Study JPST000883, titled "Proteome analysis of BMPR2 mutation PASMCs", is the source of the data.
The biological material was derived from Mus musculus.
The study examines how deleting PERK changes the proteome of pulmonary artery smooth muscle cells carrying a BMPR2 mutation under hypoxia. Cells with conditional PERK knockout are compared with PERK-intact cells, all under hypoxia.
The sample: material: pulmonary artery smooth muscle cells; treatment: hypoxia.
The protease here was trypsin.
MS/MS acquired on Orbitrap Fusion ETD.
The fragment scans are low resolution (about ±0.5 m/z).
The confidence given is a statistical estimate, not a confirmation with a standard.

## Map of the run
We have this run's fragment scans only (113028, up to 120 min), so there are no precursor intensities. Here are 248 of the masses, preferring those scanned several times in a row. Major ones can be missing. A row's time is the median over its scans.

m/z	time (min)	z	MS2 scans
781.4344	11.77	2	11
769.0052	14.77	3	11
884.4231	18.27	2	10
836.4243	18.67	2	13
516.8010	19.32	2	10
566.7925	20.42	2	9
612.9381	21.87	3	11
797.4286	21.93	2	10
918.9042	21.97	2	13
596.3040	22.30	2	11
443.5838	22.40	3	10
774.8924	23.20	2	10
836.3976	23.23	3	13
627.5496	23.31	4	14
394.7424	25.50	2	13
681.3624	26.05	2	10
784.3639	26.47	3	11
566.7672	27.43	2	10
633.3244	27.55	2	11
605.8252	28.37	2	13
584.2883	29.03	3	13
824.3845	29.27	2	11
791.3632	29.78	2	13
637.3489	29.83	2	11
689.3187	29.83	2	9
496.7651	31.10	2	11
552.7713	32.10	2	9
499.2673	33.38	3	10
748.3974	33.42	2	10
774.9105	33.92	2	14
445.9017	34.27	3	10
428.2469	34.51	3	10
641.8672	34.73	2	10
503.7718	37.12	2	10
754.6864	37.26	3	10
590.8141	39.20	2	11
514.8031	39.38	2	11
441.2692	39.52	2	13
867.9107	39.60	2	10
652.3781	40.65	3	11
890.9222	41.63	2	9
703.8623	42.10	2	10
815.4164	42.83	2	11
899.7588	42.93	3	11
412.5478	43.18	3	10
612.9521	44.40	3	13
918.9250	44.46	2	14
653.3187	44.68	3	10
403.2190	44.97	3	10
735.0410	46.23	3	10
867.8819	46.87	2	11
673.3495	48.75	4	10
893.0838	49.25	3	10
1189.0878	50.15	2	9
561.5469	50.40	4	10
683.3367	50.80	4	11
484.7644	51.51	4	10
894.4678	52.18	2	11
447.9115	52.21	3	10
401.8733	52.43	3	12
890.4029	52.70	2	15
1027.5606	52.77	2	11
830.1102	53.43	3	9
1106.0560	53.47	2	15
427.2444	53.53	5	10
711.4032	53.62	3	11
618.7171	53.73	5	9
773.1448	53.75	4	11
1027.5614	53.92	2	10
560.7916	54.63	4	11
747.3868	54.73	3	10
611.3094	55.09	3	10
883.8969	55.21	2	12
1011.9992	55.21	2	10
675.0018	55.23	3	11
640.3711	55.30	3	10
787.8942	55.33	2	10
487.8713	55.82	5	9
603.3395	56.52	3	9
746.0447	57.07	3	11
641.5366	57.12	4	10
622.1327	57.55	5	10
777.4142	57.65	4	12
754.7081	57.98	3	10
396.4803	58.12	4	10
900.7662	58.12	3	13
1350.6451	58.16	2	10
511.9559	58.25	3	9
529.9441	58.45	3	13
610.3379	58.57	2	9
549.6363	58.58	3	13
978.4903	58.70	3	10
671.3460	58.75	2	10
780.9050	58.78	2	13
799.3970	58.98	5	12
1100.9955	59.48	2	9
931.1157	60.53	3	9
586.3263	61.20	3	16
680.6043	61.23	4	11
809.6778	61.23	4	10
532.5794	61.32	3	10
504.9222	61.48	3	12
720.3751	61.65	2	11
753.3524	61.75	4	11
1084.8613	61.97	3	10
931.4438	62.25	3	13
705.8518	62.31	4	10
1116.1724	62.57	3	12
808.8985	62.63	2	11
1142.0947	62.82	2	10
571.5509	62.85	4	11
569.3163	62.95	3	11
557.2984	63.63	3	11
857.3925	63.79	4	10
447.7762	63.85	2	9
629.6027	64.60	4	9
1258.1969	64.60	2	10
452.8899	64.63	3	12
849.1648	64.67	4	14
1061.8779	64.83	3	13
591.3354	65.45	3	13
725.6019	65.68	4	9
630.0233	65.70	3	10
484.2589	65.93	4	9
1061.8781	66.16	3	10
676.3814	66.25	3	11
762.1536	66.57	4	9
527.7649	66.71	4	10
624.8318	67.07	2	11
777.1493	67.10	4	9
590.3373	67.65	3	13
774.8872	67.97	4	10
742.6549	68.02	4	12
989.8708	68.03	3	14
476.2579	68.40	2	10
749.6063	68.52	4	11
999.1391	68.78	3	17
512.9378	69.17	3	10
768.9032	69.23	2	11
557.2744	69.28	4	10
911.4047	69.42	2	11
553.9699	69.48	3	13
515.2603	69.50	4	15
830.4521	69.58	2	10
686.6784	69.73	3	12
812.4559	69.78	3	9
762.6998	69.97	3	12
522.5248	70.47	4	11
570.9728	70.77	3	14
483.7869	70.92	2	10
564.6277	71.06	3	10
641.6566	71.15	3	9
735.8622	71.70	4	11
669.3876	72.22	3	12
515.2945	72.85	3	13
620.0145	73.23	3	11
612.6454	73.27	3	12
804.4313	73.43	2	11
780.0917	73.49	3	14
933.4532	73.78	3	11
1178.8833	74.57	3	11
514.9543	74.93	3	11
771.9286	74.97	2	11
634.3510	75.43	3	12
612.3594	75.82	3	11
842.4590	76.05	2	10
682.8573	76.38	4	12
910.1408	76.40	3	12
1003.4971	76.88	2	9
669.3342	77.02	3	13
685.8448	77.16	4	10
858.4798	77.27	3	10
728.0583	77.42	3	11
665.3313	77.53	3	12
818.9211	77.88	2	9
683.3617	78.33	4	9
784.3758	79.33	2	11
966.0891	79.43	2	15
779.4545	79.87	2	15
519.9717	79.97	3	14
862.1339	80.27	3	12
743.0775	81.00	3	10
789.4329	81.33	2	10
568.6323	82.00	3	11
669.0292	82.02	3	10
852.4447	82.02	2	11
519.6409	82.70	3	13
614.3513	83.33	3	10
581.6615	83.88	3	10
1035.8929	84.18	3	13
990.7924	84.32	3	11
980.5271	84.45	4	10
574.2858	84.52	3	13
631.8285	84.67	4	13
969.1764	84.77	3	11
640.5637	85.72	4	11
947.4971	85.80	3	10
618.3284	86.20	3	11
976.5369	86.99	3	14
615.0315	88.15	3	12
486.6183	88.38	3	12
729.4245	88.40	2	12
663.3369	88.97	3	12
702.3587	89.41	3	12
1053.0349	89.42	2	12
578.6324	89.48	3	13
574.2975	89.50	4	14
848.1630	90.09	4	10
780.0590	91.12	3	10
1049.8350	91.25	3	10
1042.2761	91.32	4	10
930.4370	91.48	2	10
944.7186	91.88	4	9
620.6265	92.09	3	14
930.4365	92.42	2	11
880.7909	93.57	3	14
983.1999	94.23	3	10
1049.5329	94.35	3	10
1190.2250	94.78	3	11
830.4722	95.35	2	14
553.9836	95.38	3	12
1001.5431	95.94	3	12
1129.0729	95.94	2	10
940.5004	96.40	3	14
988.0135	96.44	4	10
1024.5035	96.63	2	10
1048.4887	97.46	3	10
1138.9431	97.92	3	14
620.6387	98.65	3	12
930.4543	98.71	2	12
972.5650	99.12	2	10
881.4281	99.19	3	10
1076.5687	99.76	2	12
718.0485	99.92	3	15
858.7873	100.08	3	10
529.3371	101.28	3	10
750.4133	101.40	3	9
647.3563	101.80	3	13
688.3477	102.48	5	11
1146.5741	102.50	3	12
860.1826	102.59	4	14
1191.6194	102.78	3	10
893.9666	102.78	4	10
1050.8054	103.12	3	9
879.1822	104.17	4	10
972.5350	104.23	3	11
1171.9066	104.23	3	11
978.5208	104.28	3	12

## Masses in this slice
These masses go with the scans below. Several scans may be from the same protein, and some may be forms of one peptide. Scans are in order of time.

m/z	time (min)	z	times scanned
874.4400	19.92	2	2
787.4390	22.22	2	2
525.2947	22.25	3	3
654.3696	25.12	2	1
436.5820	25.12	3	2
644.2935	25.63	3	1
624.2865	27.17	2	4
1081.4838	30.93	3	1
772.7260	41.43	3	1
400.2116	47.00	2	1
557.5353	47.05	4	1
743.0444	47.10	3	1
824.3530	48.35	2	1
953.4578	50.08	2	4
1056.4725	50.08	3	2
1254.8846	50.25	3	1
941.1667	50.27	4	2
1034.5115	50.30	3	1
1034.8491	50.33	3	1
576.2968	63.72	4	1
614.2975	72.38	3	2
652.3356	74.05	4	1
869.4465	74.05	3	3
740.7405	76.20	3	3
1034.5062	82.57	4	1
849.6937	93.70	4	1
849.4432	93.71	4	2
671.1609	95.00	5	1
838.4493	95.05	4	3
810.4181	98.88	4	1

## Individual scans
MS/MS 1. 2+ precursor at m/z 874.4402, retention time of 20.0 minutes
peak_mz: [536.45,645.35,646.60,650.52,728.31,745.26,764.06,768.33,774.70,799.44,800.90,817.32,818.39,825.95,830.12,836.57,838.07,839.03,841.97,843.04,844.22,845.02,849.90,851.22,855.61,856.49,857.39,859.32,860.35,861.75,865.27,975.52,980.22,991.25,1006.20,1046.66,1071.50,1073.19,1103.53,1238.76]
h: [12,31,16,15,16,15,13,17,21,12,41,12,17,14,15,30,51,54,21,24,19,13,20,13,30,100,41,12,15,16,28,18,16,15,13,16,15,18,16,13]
Peptide call: LKNSSDKDQSLGNWR
How sure: 90%
Next best: none in contention
From: Lamin-B2 (Lmnb2, P21619)
Peaks accounted for: 645.35 y5 or b6, 860.35 y7, 975.52 y8, 1103.53 y9 or b10

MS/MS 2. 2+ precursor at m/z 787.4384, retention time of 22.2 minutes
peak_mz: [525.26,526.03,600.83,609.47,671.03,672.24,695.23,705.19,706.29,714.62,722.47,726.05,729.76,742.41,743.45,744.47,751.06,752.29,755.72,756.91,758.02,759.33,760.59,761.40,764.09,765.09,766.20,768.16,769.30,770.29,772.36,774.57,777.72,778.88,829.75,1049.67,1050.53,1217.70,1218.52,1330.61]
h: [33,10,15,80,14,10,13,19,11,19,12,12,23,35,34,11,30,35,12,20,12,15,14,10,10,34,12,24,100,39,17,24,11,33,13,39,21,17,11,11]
Peptide call: LAGDPAPVVNDIHKK
How sure: 90%
Next best: none in contention
From: Dystroglycan 1 (Dag1, Q62165)
Peaks accounted for: 525.26 y4 or b6, 609.47 y11²⁺, 714.62 b14²⁺, 1049.67 y9, 1050.53 y9+i, 1217.70 y11, 1218.52 y11+i

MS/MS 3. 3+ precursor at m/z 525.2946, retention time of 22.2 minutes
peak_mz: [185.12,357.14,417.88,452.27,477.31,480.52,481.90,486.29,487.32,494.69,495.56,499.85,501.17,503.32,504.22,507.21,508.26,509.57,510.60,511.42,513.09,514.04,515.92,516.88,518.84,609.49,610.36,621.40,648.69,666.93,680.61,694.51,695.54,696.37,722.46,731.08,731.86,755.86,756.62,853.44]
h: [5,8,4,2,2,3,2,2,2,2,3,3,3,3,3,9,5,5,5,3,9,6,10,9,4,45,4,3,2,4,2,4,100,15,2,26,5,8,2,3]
Peptide call: LAGDPAPVVNDIHKK
How sure: 90%
Next best: none in contention
From: Dystroglycan 1 (Dag1, Q62165)
Peaks accounted for: 185.12 b2, 357.14 b4, 507.21 b6-H2O or y4-H2O, 609.49 y11²⁺, 666.93 y12²⁺, 695.54 y13²⁺, 731.08 y14²⁺, 853.44 y7

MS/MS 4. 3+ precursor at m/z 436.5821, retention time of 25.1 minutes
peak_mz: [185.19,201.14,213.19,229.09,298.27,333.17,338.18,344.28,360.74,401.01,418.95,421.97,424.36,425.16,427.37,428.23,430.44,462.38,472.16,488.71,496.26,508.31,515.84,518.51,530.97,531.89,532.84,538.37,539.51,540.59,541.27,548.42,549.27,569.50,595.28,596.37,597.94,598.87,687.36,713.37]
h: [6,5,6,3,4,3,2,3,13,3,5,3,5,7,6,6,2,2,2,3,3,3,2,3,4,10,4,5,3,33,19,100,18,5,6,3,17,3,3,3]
Peptide call: IVSKEGVSGLYR
How sure: 99%
Next best: none in contention
From: Mitochondrial adenyl nucleotide antiporter SLC25A24 (Slc25a24, Q8BMD8)
Peaks accounted for: 185.19 a2, 213.19 b2, 338.18 y2, 428.23 b4, 508.31 y4, 548.42 y10²⁺, 595.28 y5, 597.94 y11²⁺, 713.37 b7

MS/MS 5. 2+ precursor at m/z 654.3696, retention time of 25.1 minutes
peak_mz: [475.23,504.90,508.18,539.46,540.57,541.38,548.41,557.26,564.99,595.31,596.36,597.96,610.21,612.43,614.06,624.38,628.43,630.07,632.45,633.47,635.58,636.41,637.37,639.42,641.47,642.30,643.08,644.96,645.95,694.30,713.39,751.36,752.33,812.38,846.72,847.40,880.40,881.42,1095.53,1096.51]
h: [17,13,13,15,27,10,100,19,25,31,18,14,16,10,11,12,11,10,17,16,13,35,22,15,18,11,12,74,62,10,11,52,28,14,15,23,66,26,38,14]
The same neutral mass as scan 4, at another charge and at about the same time. Recurring here: that scan's b7, y4, y5, y10²⁺ and y11²⁺.
Peptide call: IVSKEGVSGLYR
How sure: 99%
Next best: none in contention
From: Mitochondrial adenyl nucleotide antiporter SLC25A24 (Slc25a24, Q8BMD8)
Peaks accounted for: 504.90 y9²⁺, 508.18 y4, 548.41 y10²⁺, 557.26 b5, 595.31 y5, 597.96 y11²⁺, 644.96 precursor-H2O²⁺, 694.30 y6, 713.39 b7, 751.36 y7, 752.33 y7+i, 880.40 y8, 881.42 y8+i, 1095.53 y10, 1096.51 y10+i

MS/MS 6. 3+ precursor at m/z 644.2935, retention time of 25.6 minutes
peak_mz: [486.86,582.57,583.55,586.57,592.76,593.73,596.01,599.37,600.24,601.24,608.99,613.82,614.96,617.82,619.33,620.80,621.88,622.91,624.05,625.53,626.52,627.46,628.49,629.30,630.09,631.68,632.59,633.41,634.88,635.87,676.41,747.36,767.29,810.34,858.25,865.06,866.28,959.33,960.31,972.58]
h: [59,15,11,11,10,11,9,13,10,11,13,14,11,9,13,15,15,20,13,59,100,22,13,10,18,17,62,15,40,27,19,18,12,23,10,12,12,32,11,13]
Peptide call: SGAC[Carbamidomethyl]EEHSTPQAGEVMLK
How sure: 90%
Next best: none in contention
From: Copper-transporting ATPase 1 (Atp7a, Q64430)
Peaks accounted for: 486.86 y9²⁺, 592.76 b11²⁺, 619.33 y5, 676.41 y6, 747.36 y7, 858.25 b8, 959.33 b9, 960.31 b9+i, 972.58 y9

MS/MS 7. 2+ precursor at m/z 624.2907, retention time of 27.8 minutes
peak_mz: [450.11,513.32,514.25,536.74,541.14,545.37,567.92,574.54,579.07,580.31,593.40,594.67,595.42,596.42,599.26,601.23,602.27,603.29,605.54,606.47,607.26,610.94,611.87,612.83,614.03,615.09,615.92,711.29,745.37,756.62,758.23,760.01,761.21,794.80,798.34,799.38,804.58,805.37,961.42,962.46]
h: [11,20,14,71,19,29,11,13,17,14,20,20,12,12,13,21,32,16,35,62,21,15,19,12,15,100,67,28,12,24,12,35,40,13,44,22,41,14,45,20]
Peptide call: TGQYSGIYGCAK
How sure: 99%
Next best: none in contention
From: Mitochondrial adenyl nucleotide antiporter SLC25A24 (Slc25a24, Q8BMD8)
Peaks accounted for: 450.11 b4, 541.14 y5, 545.37 y10²⁺, 615.09 precursor-H2O²⁺, 711.29 y7, 798.34 y8, 799.38 y8+i, 961.42 y9, 962.46 y9+i

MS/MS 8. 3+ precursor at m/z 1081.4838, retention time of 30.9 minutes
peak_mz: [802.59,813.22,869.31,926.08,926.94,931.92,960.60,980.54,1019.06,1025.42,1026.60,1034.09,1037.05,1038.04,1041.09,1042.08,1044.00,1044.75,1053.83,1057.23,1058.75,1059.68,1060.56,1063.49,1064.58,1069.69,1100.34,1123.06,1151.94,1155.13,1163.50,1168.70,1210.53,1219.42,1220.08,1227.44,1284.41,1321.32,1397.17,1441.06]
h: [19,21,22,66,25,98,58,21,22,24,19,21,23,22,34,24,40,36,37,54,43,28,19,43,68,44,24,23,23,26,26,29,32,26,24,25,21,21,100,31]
Peptide call: ESFSPEEEEEAKSEGTSARPGSEAMVASSAR
How sure: 60%
Next best: none in contention
From: AHNAK nucleoprotein 2 (Ahnak2, A0A7N9VR94), if the peptide is right
Peaks accounted for: 813.22 y24³⁺, 926.08 y19²⁺, 960.60 y28³⁺, 1025.42 y21²⁺, 1041.09 b19²⁺, 1064.58 b9, 1219.42 y24²⁺

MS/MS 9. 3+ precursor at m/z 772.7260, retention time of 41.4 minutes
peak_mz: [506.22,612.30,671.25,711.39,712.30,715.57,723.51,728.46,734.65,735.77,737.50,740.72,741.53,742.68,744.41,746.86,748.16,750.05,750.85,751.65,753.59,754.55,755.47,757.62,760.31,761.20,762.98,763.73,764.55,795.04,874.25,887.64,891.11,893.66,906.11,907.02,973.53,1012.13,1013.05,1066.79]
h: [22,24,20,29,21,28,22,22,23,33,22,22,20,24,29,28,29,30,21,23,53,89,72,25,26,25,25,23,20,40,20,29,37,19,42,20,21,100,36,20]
Peptide call: IADENGKPRPAFSNALEPDFK
How sure: 90%
Next best: none in contention
From: Dystroglycan 1 (Dag1, Q62165)
Peaks accounted for: 506.22 y4, 711.39 b7-NH3 or y19³⁺, 728.46 b7, 746.86 y13²⁺, 795.04 y14²⁺, 887.64 y16²⁺, 906.11 b17²⁺, 1012.13 b19²⁺, 1066.79 y19²⁺

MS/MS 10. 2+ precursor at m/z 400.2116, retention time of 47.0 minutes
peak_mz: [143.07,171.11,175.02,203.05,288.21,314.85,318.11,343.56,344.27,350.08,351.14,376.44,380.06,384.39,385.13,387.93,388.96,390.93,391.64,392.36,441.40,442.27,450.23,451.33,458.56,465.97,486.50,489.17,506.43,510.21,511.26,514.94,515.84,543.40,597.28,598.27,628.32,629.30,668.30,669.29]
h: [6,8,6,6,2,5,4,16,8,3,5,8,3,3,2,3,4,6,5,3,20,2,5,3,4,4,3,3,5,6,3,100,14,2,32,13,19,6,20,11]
Peptide call: MAFVGFK
How sure: 99%
Next best: none in contention
From: Cell migration-inducing and hyaluronan-binding protein (Cemip, Q8BI06)
Peaks accounted for: 175.02 a2, 203.05 b2, 350.08 b3, 351.14 y3, 450.23 y4, 597.28 y5, 598.27 y5+i, 668.30 y6, 669.29 y6+i

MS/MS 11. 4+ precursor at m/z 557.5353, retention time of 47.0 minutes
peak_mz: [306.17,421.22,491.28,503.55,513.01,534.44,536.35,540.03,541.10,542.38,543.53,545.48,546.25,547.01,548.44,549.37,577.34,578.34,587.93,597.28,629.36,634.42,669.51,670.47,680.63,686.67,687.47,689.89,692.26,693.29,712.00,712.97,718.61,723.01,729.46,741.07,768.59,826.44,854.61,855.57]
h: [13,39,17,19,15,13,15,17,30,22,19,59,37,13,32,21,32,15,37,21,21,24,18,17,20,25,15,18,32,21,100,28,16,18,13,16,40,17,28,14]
Peptide call: VAGKPQYLHIGEEIDGVDMR
How sure: 90%
Next best: none in contention
From: Cell migration-inducing and hyaluronan-binding protein (Cemip, Q8BI06)
Peaks accounted for: 306.17 y2, 421.22 y3, 577.34 y5, 578.34 y5+i, 686.67 y18³⁺, 692.26 y6, 712.00 b13²⁺, 768.59 b14²⁺, 854.61 b16²⁺

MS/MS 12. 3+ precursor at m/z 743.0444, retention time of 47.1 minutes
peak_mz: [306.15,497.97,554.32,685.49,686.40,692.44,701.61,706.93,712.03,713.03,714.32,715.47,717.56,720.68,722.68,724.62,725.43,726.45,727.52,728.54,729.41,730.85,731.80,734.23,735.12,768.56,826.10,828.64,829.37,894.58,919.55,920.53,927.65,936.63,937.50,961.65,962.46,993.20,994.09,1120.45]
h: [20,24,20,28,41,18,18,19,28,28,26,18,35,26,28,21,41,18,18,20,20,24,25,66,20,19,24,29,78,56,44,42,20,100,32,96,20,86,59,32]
Same neutral mass as scan 11, at another charge and at about the same time. Recurring here: that scan's b13²⁺, b14²⁺, y2 and y6.
Peptide call: VAGKPQYLHIGEEIDGVDMR
How sure: 90%
Next best: none in contention
From: Cell migration-inducing and hyaluronan-binding protein (Cemip, Q8BI06)
Peaks accounted for: 306.15 y2, 497.97 b9²⁺, 554.32 b10²⁺, 692.44 y6, 712.03 b13²⁺, 768.56 b14²⁺, 826.10 b15²⁺, 927.65 y16-H2O²⁺, 936.63 y16²⁺, 961.65 b18²⁺, 1120.45 y10

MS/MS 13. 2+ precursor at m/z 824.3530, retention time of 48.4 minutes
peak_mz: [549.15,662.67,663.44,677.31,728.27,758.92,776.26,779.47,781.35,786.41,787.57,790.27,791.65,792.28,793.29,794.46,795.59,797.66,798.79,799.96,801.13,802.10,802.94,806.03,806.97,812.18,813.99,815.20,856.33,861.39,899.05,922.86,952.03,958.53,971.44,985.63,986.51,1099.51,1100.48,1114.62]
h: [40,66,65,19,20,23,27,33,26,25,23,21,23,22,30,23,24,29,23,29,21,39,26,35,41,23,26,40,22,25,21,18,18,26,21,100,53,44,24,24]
Peptide call: SQLPMEGLDQPSC[Carbamidomethyl]DA
How sure: 60%
Next best: none in contention
From: Serine/threonine-protein kinase MRCK beta (Cdc42bpb, Q7TT50), if the peptide is right
Peaks accounted for: 549.15 y5, 677.31 y6, 792.28 y7, 815.20 precursor-H2O²⁺, 856.33 b8, 971.44 b9, 1099.51 b10, 1100.48 b10+i

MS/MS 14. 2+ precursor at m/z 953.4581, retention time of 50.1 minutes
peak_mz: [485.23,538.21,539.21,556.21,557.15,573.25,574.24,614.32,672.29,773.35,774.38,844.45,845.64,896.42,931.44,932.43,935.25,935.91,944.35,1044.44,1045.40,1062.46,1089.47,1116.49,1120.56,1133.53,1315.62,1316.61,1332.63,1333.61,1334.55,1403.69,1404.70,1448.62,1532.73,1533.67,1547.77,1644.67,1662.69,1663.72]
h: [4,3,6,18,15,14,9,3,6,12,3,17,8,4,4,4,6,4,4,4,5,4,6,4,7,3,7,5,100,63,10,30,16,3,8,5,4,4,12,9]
Peptide call: NTGTEAPDYLATVDVDPK
How sure: 99%
Next best: none in contention
From: Methanethiol oxidase (Selenbp1, P17563) (or a close relative)
Peaks accounted for: 485.23 b5-H2O, 556.21 b6-H2O or y5-NH3, 573.25 y5, 574.24 b6, 672.29 y6, 773.35 y7, 774.38 y7+i, 844.45 y8, 845.64 y8+i, 896.42 y17²⁺, 931.44 b9-H2O, 944.35 precursor-H2O²⁺, 1044.44 b10-H2O, 1045.40 b10-NH3, 1062.46 b10, 1116.49 b11-NH3, 1120.56 y10, 1133.53 b11, 1332.63 y12, 1403.69 y13, 1404.70 y13+i, 1448.62 b14, 1532.73 y14, 1533.67 y14+i, 1547.77 b15, 1644.67 b16-H2O, 1662.69 b16, 1663.72 b16+i

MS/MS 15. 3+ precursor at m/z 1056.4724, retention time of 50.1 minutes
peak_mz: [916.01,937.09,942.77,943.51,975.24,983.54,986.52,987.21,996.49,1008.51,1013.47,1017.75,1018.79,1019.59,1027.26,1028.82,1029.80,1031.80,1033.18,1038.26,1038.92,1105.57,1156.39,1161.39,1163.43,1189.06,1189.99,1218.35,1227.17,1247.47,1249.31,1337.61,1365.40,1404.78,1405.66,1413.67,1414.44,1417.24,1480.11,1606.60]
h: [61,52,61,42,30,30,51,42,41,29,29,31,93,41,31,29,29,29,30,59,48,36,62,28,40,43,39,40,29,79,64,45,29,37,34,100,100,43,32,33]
Peptide call: LPMPYLKDELHHSGWNTC[Carbamidomethyl]SSC[Carbamidomethyl]FGDSTK
How sure: 90%
Next best: none in contention
From: Methanethiol oxidase (Selenbp1, P17563) (or a close relative)
Peaks accounted for: 916.01 y16²⁺, 1031.80 y18-H2O²⁺, 1105.57 y19²⁺, 1163.43 y20²⁺, 1227.17 y21²⁺, 1249.31 y11, 1337.61 b11, 1365.40 y23²⁺, 1413.67 y24²⁺, 1417.24 b24²⁺, 1606.60 y14

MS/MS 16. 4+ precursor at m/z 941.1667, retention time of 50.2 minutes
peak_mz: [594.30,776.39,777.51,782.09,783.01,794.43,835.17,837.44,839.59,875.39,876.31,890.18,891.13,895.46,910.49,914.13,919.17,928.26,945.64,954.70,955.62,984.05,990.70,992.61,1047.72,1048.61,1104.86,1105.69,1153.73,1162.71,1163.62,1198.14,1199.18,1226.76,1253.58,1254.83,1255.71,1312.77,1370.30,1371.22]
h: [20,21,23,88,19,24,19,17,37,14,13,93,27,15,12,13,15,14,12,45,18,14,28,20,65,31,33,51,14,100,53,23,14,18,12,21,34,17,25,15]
Peptide call: ASAGHAVSITQDDGGADDWETDPDFVNDVSEKEQR
How sure: 99%
Next best: none in contention
From: Src substrate cortactin (Cttn, Q60598)
Peaks accounted for: 594.30 b7, 776.39 y6, 777.51 b17²⁺, 782.09 y13²⁺, 794.43 b9, 835.17 b18²⁺, 839.59 y14²⁺, 875.39 y7, 890.18 y15²⁺, 895.46 b10, 928.26 b19²⁺, 954.70 y16²⁺, 992.61 b20²⁺, 1047.72 y17²⁺, 1104.86 y18²⁺, 1162.71 y19²⁺, 1226.76 y21²⁺, 1253.58 b13, 1312.77 y23²⁺, 1370.30 y24²⁺

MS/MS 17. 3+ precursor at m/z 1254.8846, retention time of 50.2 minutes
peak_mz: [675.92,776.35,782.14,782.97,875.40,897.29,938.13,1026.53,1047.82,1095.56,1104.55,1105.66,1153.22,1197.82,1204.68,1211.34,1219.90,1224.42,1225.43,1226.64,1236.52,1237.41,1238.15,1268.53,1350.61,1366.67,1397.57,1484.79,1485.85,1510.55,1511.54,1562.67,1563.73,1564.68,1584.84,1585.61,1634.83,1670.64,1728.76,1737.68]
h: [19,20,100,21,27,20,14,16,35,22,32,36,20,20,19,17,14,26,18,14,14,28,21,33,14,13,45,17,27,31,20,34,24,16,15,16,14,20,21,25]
Peptide call: ASAGHAVSITQDDGGADDWETDPDFVNDVSEKEQR via the M+1 peak
How sure: 35%
Next best: ASAGHAVSITQ[Deamidated]DDGGADDWETDPDFVNDVSEKEQR (prob. 20%)
From: Src substrate cortactin (Cttn, Q60598), if the peptide is right
Fragments explained for the first candidate: 675.92 y11²⁺, 776.35 y6, 782.14 y13²⁺, 875.40 y7, 1047.82 y17²⁺, 1104.55 y9, 1236.52 b13-NH3, 1350.61 y11, 1484.79 y26²⁺ or b29-H2O²⁺, 1562.67 y13, 1563.73 y13+i, 1584.84 y28²⁺

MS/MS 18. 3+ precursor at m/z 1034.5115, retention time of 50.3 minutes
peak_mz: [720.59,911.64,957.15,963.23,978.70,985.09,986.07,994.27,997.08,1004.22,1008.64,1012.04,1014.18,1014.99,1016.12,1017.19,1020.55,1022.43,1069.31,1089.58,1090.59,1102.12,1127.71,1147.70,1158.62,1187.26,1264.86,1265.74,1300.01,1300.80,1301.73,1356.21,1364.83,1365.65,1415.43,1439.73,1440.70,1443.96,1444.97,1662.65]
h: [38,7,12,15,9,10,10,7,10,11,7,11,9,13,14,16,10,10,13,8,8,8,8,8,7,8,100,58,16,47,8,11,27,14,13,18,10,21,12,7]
Peptide call: NTGTEAPDYLATVDVDPKSPQYSQVIHR
How sure: 90%
Next best: none in contention
From: Methanethiol oxidase (Selenbp1, P17563) (or a close relative)
Peaks accounted for: 720.59 y12²⁺, 985.09 y17²⁺, 1020.55 y18²⁺, 1127.71 y9, 1158.62 y20²⁺, 1264.86 y22²⁺, 1300.01 y23²⁺, 1364.83 y24²⁺, 1415.43 y25²⁺, 1439.73 y12, 1440.70 y12+i, 1443.96 y26²⁺, 1662.65 b16

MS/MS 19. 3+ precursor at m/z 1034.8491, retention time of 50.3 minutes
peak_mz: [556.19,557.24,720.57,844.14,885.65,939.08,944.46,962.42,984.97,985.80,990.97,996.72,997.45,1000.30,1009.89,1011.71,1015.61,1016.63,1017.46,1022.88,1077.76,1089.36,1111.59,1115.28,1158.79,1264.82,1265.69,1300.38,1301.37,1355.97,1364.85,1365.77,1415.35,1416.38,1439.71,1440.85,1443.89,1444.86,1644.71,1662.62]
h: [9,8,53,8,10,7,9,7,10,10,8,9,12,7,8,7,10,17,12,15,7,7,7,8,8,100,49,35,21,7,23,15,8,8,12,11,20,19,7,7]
Peptide call: NTGTEAPDYLATVDVDPKSPQYSQVIHR via the M+1 peak
How sure: 90%
Next best: none in contention
From: Methanethiol oxidase (Selenbp1, P17563) (or a close relative)
Peaks accounted for: 556.19 b6-H2O, 720.57 y12²⁺, 944.46 b18²⁺, 984.97 y17²⁺, 996.72 y27³⁺, 1011.71 y18-H2O²⁺, 1158.79 y20²⁺, 1264.82 y22²⁺, 1300.38 y23²⁺, 1364.85 y24²⁺, 1415.35 y25²⁺, 1439.71 y12, 1440.85 y12+i, 1443.89 y26²⁺, 1644.71 b16-H2O, 1662.62 b16

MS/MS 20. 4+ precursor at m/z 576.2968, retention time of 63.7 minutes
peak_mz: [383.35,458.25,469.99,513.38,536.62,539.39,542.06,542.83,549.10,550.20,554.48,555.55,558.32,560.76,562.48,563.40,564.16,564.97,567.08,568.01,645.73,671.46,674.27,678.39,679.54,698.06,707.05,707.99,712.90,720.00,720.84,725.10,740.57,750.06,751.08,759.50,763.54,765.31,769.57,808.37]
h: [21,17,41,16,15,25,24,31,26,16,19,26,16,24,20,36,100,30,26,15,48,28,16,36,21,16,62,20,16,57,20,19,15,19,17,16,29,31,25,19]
Peptide call: IDATSASMLASKFDVSGYPTIK
How sure: 90%
Next best: none in contention
From: Protein disulfide-isomerase A4 (Pdia4, P08003)
Peaks accounted for: 458.25 y4, 671.46 y12²⁺, 678.39 y6, 679.54 y6+i, 707.05 y13²⁺, 720.00 b14²⁺, 763.54 y14²⁺, 765.31 y7, 769.57 b15²⁺

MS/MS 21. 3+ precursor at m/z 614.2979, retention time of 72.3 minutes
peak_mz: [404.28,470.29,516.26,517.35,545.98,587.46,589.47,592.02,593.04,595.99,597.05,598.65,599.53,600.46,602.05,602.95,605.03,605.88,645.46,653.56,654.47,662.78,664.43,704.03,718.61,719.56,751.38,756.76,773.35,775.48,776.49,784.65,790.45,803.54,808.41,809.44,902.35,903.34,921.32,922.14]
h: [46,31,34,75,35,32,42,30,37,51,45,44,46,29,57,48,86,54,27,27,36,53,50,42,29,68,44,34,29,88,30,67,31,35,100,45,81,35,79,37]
Peptide call: SWIEEQEMGSFLSVAK
How sure: 99%
Next best: none in contention
From: Cytosol aminopeptidase (Lap3, Q9CPY7)
Peaks accounted for: 404.28 y4, 470.29 y9²⁺, 516.26 b4, 517.35 y5, 545.98 b9²⁺, 589.47 b10²⁺, 598.65 y11²⁺, 645.46 b5, 662.78 b11²⁺, 664.43 y6, 719.56 b12²⁺, 751.38 y7, 773.35 b6, 784.65 y14²⁺, 808.41 y8, 809.44 y8+i, 902.35 b7, 903.34 b7+i

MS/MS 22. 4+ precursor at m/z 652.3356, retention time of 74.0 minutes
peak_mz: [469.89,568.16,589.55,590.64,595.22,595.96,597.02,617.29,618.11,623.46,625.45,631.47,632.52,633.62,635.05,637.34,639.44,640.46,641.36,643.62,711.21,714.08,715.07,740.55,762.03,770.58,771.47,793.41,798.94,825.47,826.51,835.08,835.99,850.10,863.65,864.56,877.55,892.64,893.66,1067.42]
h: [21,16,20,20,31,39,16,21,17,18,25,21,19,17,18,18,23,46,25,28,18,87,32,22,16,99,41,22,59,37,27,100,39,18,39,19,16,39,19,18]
Peptide call: VLGPDSAANLELINTWVAENTNHK
How sure: 90%
Next best: none in contention
From: Plasma protease C1 inhibitor (Serping1, P97290)
Peaks accounted for: 640.46 b7, 641.36 b7+i, 711.21 b8, 714.08 y12²⁺, 770.58 y13²⁺, 798.94 y22³⁺, 825.47 b9, 835.08 y14²⁺, 1067.42 b11

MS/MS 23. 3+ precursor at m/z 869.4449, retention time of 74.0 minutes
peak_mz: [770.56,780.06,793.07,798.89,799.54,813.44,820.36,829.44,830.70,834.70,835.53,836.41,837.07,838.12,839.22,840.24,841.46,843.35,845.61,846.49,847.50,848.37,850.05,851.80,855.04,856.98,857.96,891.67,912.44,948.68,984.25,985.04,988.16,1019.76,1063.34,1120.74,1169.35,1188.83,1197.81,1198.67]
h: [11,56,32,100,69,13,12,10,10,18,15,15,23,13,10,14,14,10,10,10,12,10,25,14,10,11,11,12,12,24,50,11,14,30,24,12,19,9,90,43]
Peptide call: VLGPDSAANLELINTWVAENTNHK
How sure: 99%
Next best: none in contention
From: Plasma protease C1 inhibitor (Serping1, P97290)
Peaks accounted for: 770.56 y13²⁺, 780.06 y21³⁺, 798.89 y22³⁺, 813.44 y7, 891.67 y15²⁺, 912.44 y8, 948.68 y16²⁺, 984.25 y17²⁺, 1019.76 y18²⁺, 1063.34 y19²⁺, 1120.74 y20²⁺, 1169.35 y21²⁺, 1197.81 y22²⁺

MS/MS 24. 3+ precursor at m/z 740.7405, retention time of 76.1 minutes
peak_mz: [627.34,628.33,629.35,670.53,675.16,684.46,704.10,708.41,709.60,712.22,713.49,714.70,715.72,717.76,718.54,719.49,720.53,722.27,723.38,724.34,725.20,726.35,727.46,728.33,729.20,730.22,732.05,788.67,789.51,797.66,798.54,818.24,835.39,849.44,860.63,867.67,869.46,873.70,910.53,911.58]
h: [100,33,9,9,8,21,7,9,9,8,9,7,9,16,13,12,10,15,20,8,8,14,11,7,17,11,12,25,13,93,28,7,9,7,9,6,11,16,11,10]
Peptide call: HEIIQTLQMTDGLIPLEIR
How sure: 90%
Next best: none in contention
From: Methanethiol oxidase (Selenbp1, P17563) (or a close relative)
Peaks accounted for: 627.34 y5, 628.33 y5+i, 684.46 b12²⁺ or y12-H2O²⁺, 722.27 b6, 797.66 b14²⁺, 835.39 b7, 910.53 y8

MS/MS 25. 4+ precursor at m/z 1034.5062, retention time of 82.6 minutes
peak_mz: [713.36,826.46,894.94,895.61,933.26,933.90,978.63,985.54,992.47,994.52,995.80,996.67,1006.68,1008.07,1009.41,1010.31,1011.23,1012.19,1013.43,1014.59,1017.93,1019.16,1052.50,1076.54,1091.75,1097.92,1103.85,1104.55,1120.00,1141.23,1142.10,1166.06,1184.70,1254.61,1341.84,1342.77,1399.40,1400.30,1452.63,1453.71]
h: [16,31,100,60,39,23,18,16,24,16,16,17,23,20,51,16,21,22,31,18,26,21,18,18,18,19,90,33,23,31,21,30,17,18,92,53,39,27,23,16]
Peptide call: QVQDLELPSVEVDPC[Carbamidomethyl]GDAQAAAEGAVLGLYEYDDLKQK via the M+1 peak
How sure: 60%
Next best: none in contention
From: Cytosol aminopeptidase (Lap3, Q9CPY7), if the peptide is right
Peaks accounted for: 713.36 b6, 826.46 b7, 894.94 y25³⁺, 933.26 y26³⁺, 992.47 b9-H2O or y18²⁺, 1009.41 y28³⁺, 1076.54 b20²⁺, 1091.75 y20²⁺, 1103.85 y31³⁺, 1141.23 y32³⁺, 1341.84 y25²⁺, 1399.40 y26²⁺, 1452.63 b13, 1453.71 b13+i

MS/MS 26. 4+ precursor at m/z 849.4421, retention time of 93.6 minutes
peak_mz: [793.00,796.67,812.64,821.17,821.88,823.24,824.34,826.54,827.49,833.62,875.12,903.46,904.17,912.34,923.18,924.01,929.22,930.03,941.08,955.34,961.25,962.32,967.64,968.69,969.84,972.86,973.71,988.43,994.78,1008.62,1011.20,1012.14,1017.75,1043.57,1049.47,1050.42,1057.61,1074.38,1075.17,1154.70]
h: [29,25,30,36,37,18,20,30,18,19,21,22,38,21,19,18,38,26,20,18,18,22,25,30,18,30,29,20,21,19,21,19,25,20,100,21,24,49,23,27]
Peptide call: LHDLMYFNTLNNIDVIKDAIVESIEYRR
How sure: 90%
Next best: none in contention
From: Cytosolic phospholipase A2 (Pla2g4a, P47713)
Peaks accounted for: 823.24 y6, 929.22 y23³⁺, 972.86 y24³⁺, 1074.38 y18²⁺ or b27³⁺

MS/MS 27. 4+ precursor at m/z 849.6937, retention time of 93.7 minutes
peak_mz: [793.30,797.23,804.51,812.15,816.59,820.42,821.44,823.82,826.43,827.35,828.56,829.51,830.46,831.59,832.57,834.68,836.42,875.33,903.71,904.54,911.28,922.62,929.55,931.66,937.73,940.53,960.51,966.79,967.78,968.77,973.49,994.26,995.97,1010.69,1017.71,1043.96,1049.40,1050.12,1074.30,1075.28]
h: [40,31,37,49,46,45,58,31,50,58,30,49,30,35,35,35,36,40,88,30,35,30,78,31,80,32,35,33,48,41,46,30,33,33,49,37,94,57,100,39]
Peptide call: unknown

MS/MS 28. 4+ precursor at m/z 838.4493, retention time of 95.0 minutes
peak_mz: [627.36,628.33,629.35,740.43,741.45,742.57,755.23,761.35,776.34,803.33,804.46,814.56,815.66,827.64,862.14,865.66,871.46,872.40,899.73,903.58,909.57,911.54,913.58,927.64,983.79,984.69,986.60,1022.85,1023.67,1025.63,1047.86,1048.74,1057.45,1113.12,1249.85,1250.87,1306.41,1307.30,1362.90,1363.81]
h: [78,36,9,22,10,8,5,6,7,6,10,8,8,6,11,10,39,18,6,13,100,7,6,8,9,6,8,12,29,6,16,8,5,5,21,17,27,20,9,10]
Peptide call: IFVWDWQRHEIIQTLQMTDGLIPLEIR
How sure: 90%
Next best: none in contention
From: Methanethiol oxidase (Selenbp1, P17563) (or a close relative)
Peaks accounted for: 627.36 y5, 628.33 y5+i, 740.43 y6, 741.45 y6+i, 814.56 b19³⁺, 871.46 b21³⁺, 983.79 b15²⁺, 1025.63 y9, 1047.86 b16²⁺, 1113.12 b17²⁺, 1249.85 b20²⁺, 1306.41 b21²⁺, 1362.90 b22²⁺

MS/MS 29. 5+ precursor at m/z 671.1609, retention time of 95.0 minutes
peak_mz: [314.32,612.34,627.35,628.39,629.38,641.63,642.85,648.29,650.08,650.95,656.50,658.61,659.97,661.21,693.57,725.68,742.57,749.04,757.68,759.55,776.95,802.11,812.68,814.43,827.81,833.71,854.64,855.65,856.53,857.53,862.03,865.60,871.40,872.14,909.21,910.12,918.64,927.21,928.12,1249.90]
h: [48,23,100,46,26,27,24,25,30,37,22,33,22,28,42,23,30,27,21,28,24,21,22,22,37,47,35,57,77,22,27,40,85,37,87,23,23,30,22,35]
Peptide call: IFVWDWQRHEIIQTLQMTDGLIPLEIR via the M+1 peak
How sure: 85%
Next best: none in contention
From: Methanethiol oxidase (Selenbp1, P17563) (or a close relative)
Peaks accounted for: 314.32 y5²⁺, 627.35 y5, 628.39 y5+i, 661.21 b5, 693.57 y12²⁺, 742.57 b17³⁺, 812.68 b12²⁺, 814.43 b19³⁺, 833.71 b20³⁺, 871.40 b21³⁺, 909.21 b22³⁺, 927.21 b14²⁺, 1249.90 b20²⁺

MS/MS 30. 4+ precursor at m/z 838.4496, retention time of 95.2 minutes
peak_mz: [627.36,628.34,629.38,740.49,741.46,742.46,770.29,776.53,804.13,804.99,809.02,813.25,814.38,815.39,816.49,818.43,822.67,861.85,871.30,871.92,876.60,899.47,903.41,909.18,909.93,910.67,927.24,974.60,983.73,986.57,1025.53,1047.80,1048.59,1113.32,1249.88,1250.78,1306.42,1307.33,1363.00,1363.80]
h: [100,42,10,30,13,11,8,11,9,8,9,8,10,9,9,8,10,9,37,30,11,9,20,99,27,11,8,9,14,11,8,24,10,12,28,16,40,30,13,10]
Same precursor as scan 28 and at about the same time. Recurring here: scan 28's b17²⁺, b20²⁺, b21²⁺, b21³⁺, b22²⁺, y5, y6 and y9.
Peptide call: IFVWDWQRHEIIQTLQMTDGLIPLEIR
How sure: 90%
Next best: none in contention
From: Methanethiol oxidase (Selenbp1, P17563) (or a close relative)
Peaks accounted for: 627.36 y5, 628.34 y5+i, 740.49 y6, 741.46 y6+i, 871.30 b21³⁺, 876.60 b13²⁺, 909.18 b22³⁺, 910.67 y8, 927.24 b14²⁺, 974.60 b15-H2O²⁺, 983.73 b15²⁺, 1025.53 y9, 1047.80 b16²⁺, 1113.32 b17²⁺, 1249.88 b20²⁺, 1306.42 b21²⁺, 1363.00 b22²⁺

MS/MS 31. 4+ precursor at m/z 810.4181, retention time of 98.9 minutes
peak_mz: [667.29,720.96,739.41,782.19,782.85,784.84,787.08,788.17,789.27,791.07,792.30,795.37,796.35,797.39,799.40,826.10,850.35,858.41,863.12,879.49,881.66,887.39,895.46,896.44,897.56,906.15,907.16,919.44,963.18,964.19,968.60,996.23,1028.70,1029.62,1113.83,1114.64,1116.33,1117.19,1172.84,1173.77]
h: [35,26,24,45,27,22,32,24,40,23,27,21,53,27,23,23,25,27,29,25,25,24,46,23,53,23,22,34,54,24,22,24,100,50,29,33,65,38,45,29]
Peptide call: LHDLMYFNTLNNIDVIKDAIVESIEYR
How sure: 90%
Next best: none in contention
From: Cytosolic phospholipase A2 (Pla2g4a, P47713)
Peaks accounted for: 667.29 y5, 720.96 b18³⁺, 782.19 b20³⁺, 795.37 b13²⁺, 796.35 y6, 797.39 y6+i, 858.41 b22³⁺, 887.39 b23³⁺, 895.46 y7, 896.44 y7+i, 996.23 y17²⁺, 1116.33 b19²⁺, 1172.84 b20²⁺

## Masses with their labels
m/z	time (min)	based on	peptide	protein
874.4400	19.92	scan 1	LKNSSDKDQSLGNWR	Lmnb2
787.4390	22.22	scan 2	LAGDPAPVVNDIHKK	Dag1
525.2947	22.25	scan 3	LAGDPAPVVNDIHKK	Dag1
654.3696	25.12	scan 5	IVSKEGVSGLYR	Slc25a24
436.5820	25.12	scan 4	IVSKEGVSGLYR	Slc25a24
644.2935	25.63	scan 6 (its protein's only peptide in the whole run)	SGAC[Carbamidomethyl]EEHSTPQAGEVMLK	Atp7a (rests on one peptide)
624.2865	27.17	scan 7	TGQYSGIYGCAK	Slc25a24
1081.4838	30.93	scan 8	ESFSPEEEEEAKSEGTSARPGSEAMVASSAR (uncertain)	Ahnak2, if the peptide is right
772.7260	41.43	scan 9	IADENGKPRPAFSNALEPDFK	Dag1
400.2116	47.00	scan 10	MAFVGFK	Cemip
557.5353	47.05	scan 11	VAGKPQYLHIGEEIDGVDMR	Cemip
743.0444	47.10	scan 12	VAGKPQYLHIGEEIDGVDMR	Cemip
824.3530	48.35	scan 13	SQLPMEGLDQPSC[Carbamidomethyl]DA (uncertain)	Cdc42bpb, if the peptide is right
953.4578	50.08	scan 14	NTGTEAPDYLATVDVDPK	Selenbp1 (or a close relative)
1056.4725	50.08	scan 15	LPMPYLKDELHHSGWNTC[Carbamidomethyl]SSC[Carbamidomethyl]FGDSTK	Selenbp1 (or a close relative)
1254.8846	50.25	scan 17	ASAGHAVSITQDDGGADDWETDPDFVNDVSEKEQR via the M+1 peak (only a guess)	Cttn, if the peptide is right
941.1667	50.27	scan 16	ASAGHAVSITQDDGGADDWETDPDFVNDVSEKEQR	Cttn
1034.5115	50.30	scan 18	NTGTEAPDYLATVDVDPKSPQYSQVIHR	Selenbp1 (or a close relative)
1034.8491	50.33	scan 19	NTGTEAPDYLATVDVDPKSPQYSQVIHR via the M+1 peak	Selenbp1 (or a close relative)
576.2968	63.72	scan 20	IDATSASMLASKFDVSGYPTIK	Pdia4
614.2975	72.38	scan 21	SWIEEQEMGSFLSVAK	Lap3
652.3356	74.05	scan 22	VLGPDSAANLELINTWVAENTNHK	Serping1
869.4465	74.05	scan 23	VLGPDSAANLELINTWVAENTNHK	Serping1
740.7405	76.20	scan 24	HEIIQTLQMTDGLIPLEIR	Selenbp1 (or a close relative)
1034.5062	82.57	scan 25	QVQDLELPSVEVDPC[Carbamidomethyl]GDAQAAAEGAVLGLYEYDDLKQK via the M+1 peak (uncertain)	Lap3, if the peptide is right
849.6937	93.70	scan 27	not assigned	-
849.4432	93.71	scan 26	LHDLMYFNTLNNIDVIKDAIVESIEYRR	Pla2g4a
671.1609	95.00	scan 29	IFVWDWQRHEIIQTLQMTDGLIPLEIR via the M+1 peak	Selenbp1 (or a close relative)
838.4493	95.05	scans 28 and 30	IFVWDWQRHEIIQTLQMTDGLIPLEIR	Selenbp1 (or a close relative)
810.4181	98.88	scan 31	LHDLMYFNTLNNIDVIKDAIVESIEYR	Pla2g4a

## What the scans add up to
- Scans 2, 3 and 9: 2 peptides of Dystroglycan 1 (Dag1, Q62165). These scans cover residues 610-624 and 679-699 of its 893 residues.
- Scans 4, 5 and 7: 2 peptides of Mitochondrial adenyl nucleotide antiporter SLC25A24 (Slc25a24, Q8BMD8). These scans cover residues 319-330 and 432-443 of its 475 residues.
- Scans 10, 11 and 12: 2 peptides of Cell migration-inducing and hyaluronan-binding protein (Cemip, Q8BI06). These scans cover residues 469-488 and 1322-1328 of its 1361 residues.
- Scans 14, 15, 18, 19, 24, 28, 29 and 30: 5 peptides of Methanethiol oxidase (Selenbp1, P17563). These scans cover residues 35-89 and 228-254 of its 472 residues. Each could also come from a close relative.
- Scans 26 and 31: 2 peptides of Cytosolic phospholipase A2 (Pla2g4a, P47713). These scans cover residues 692-719 of its 748 residues.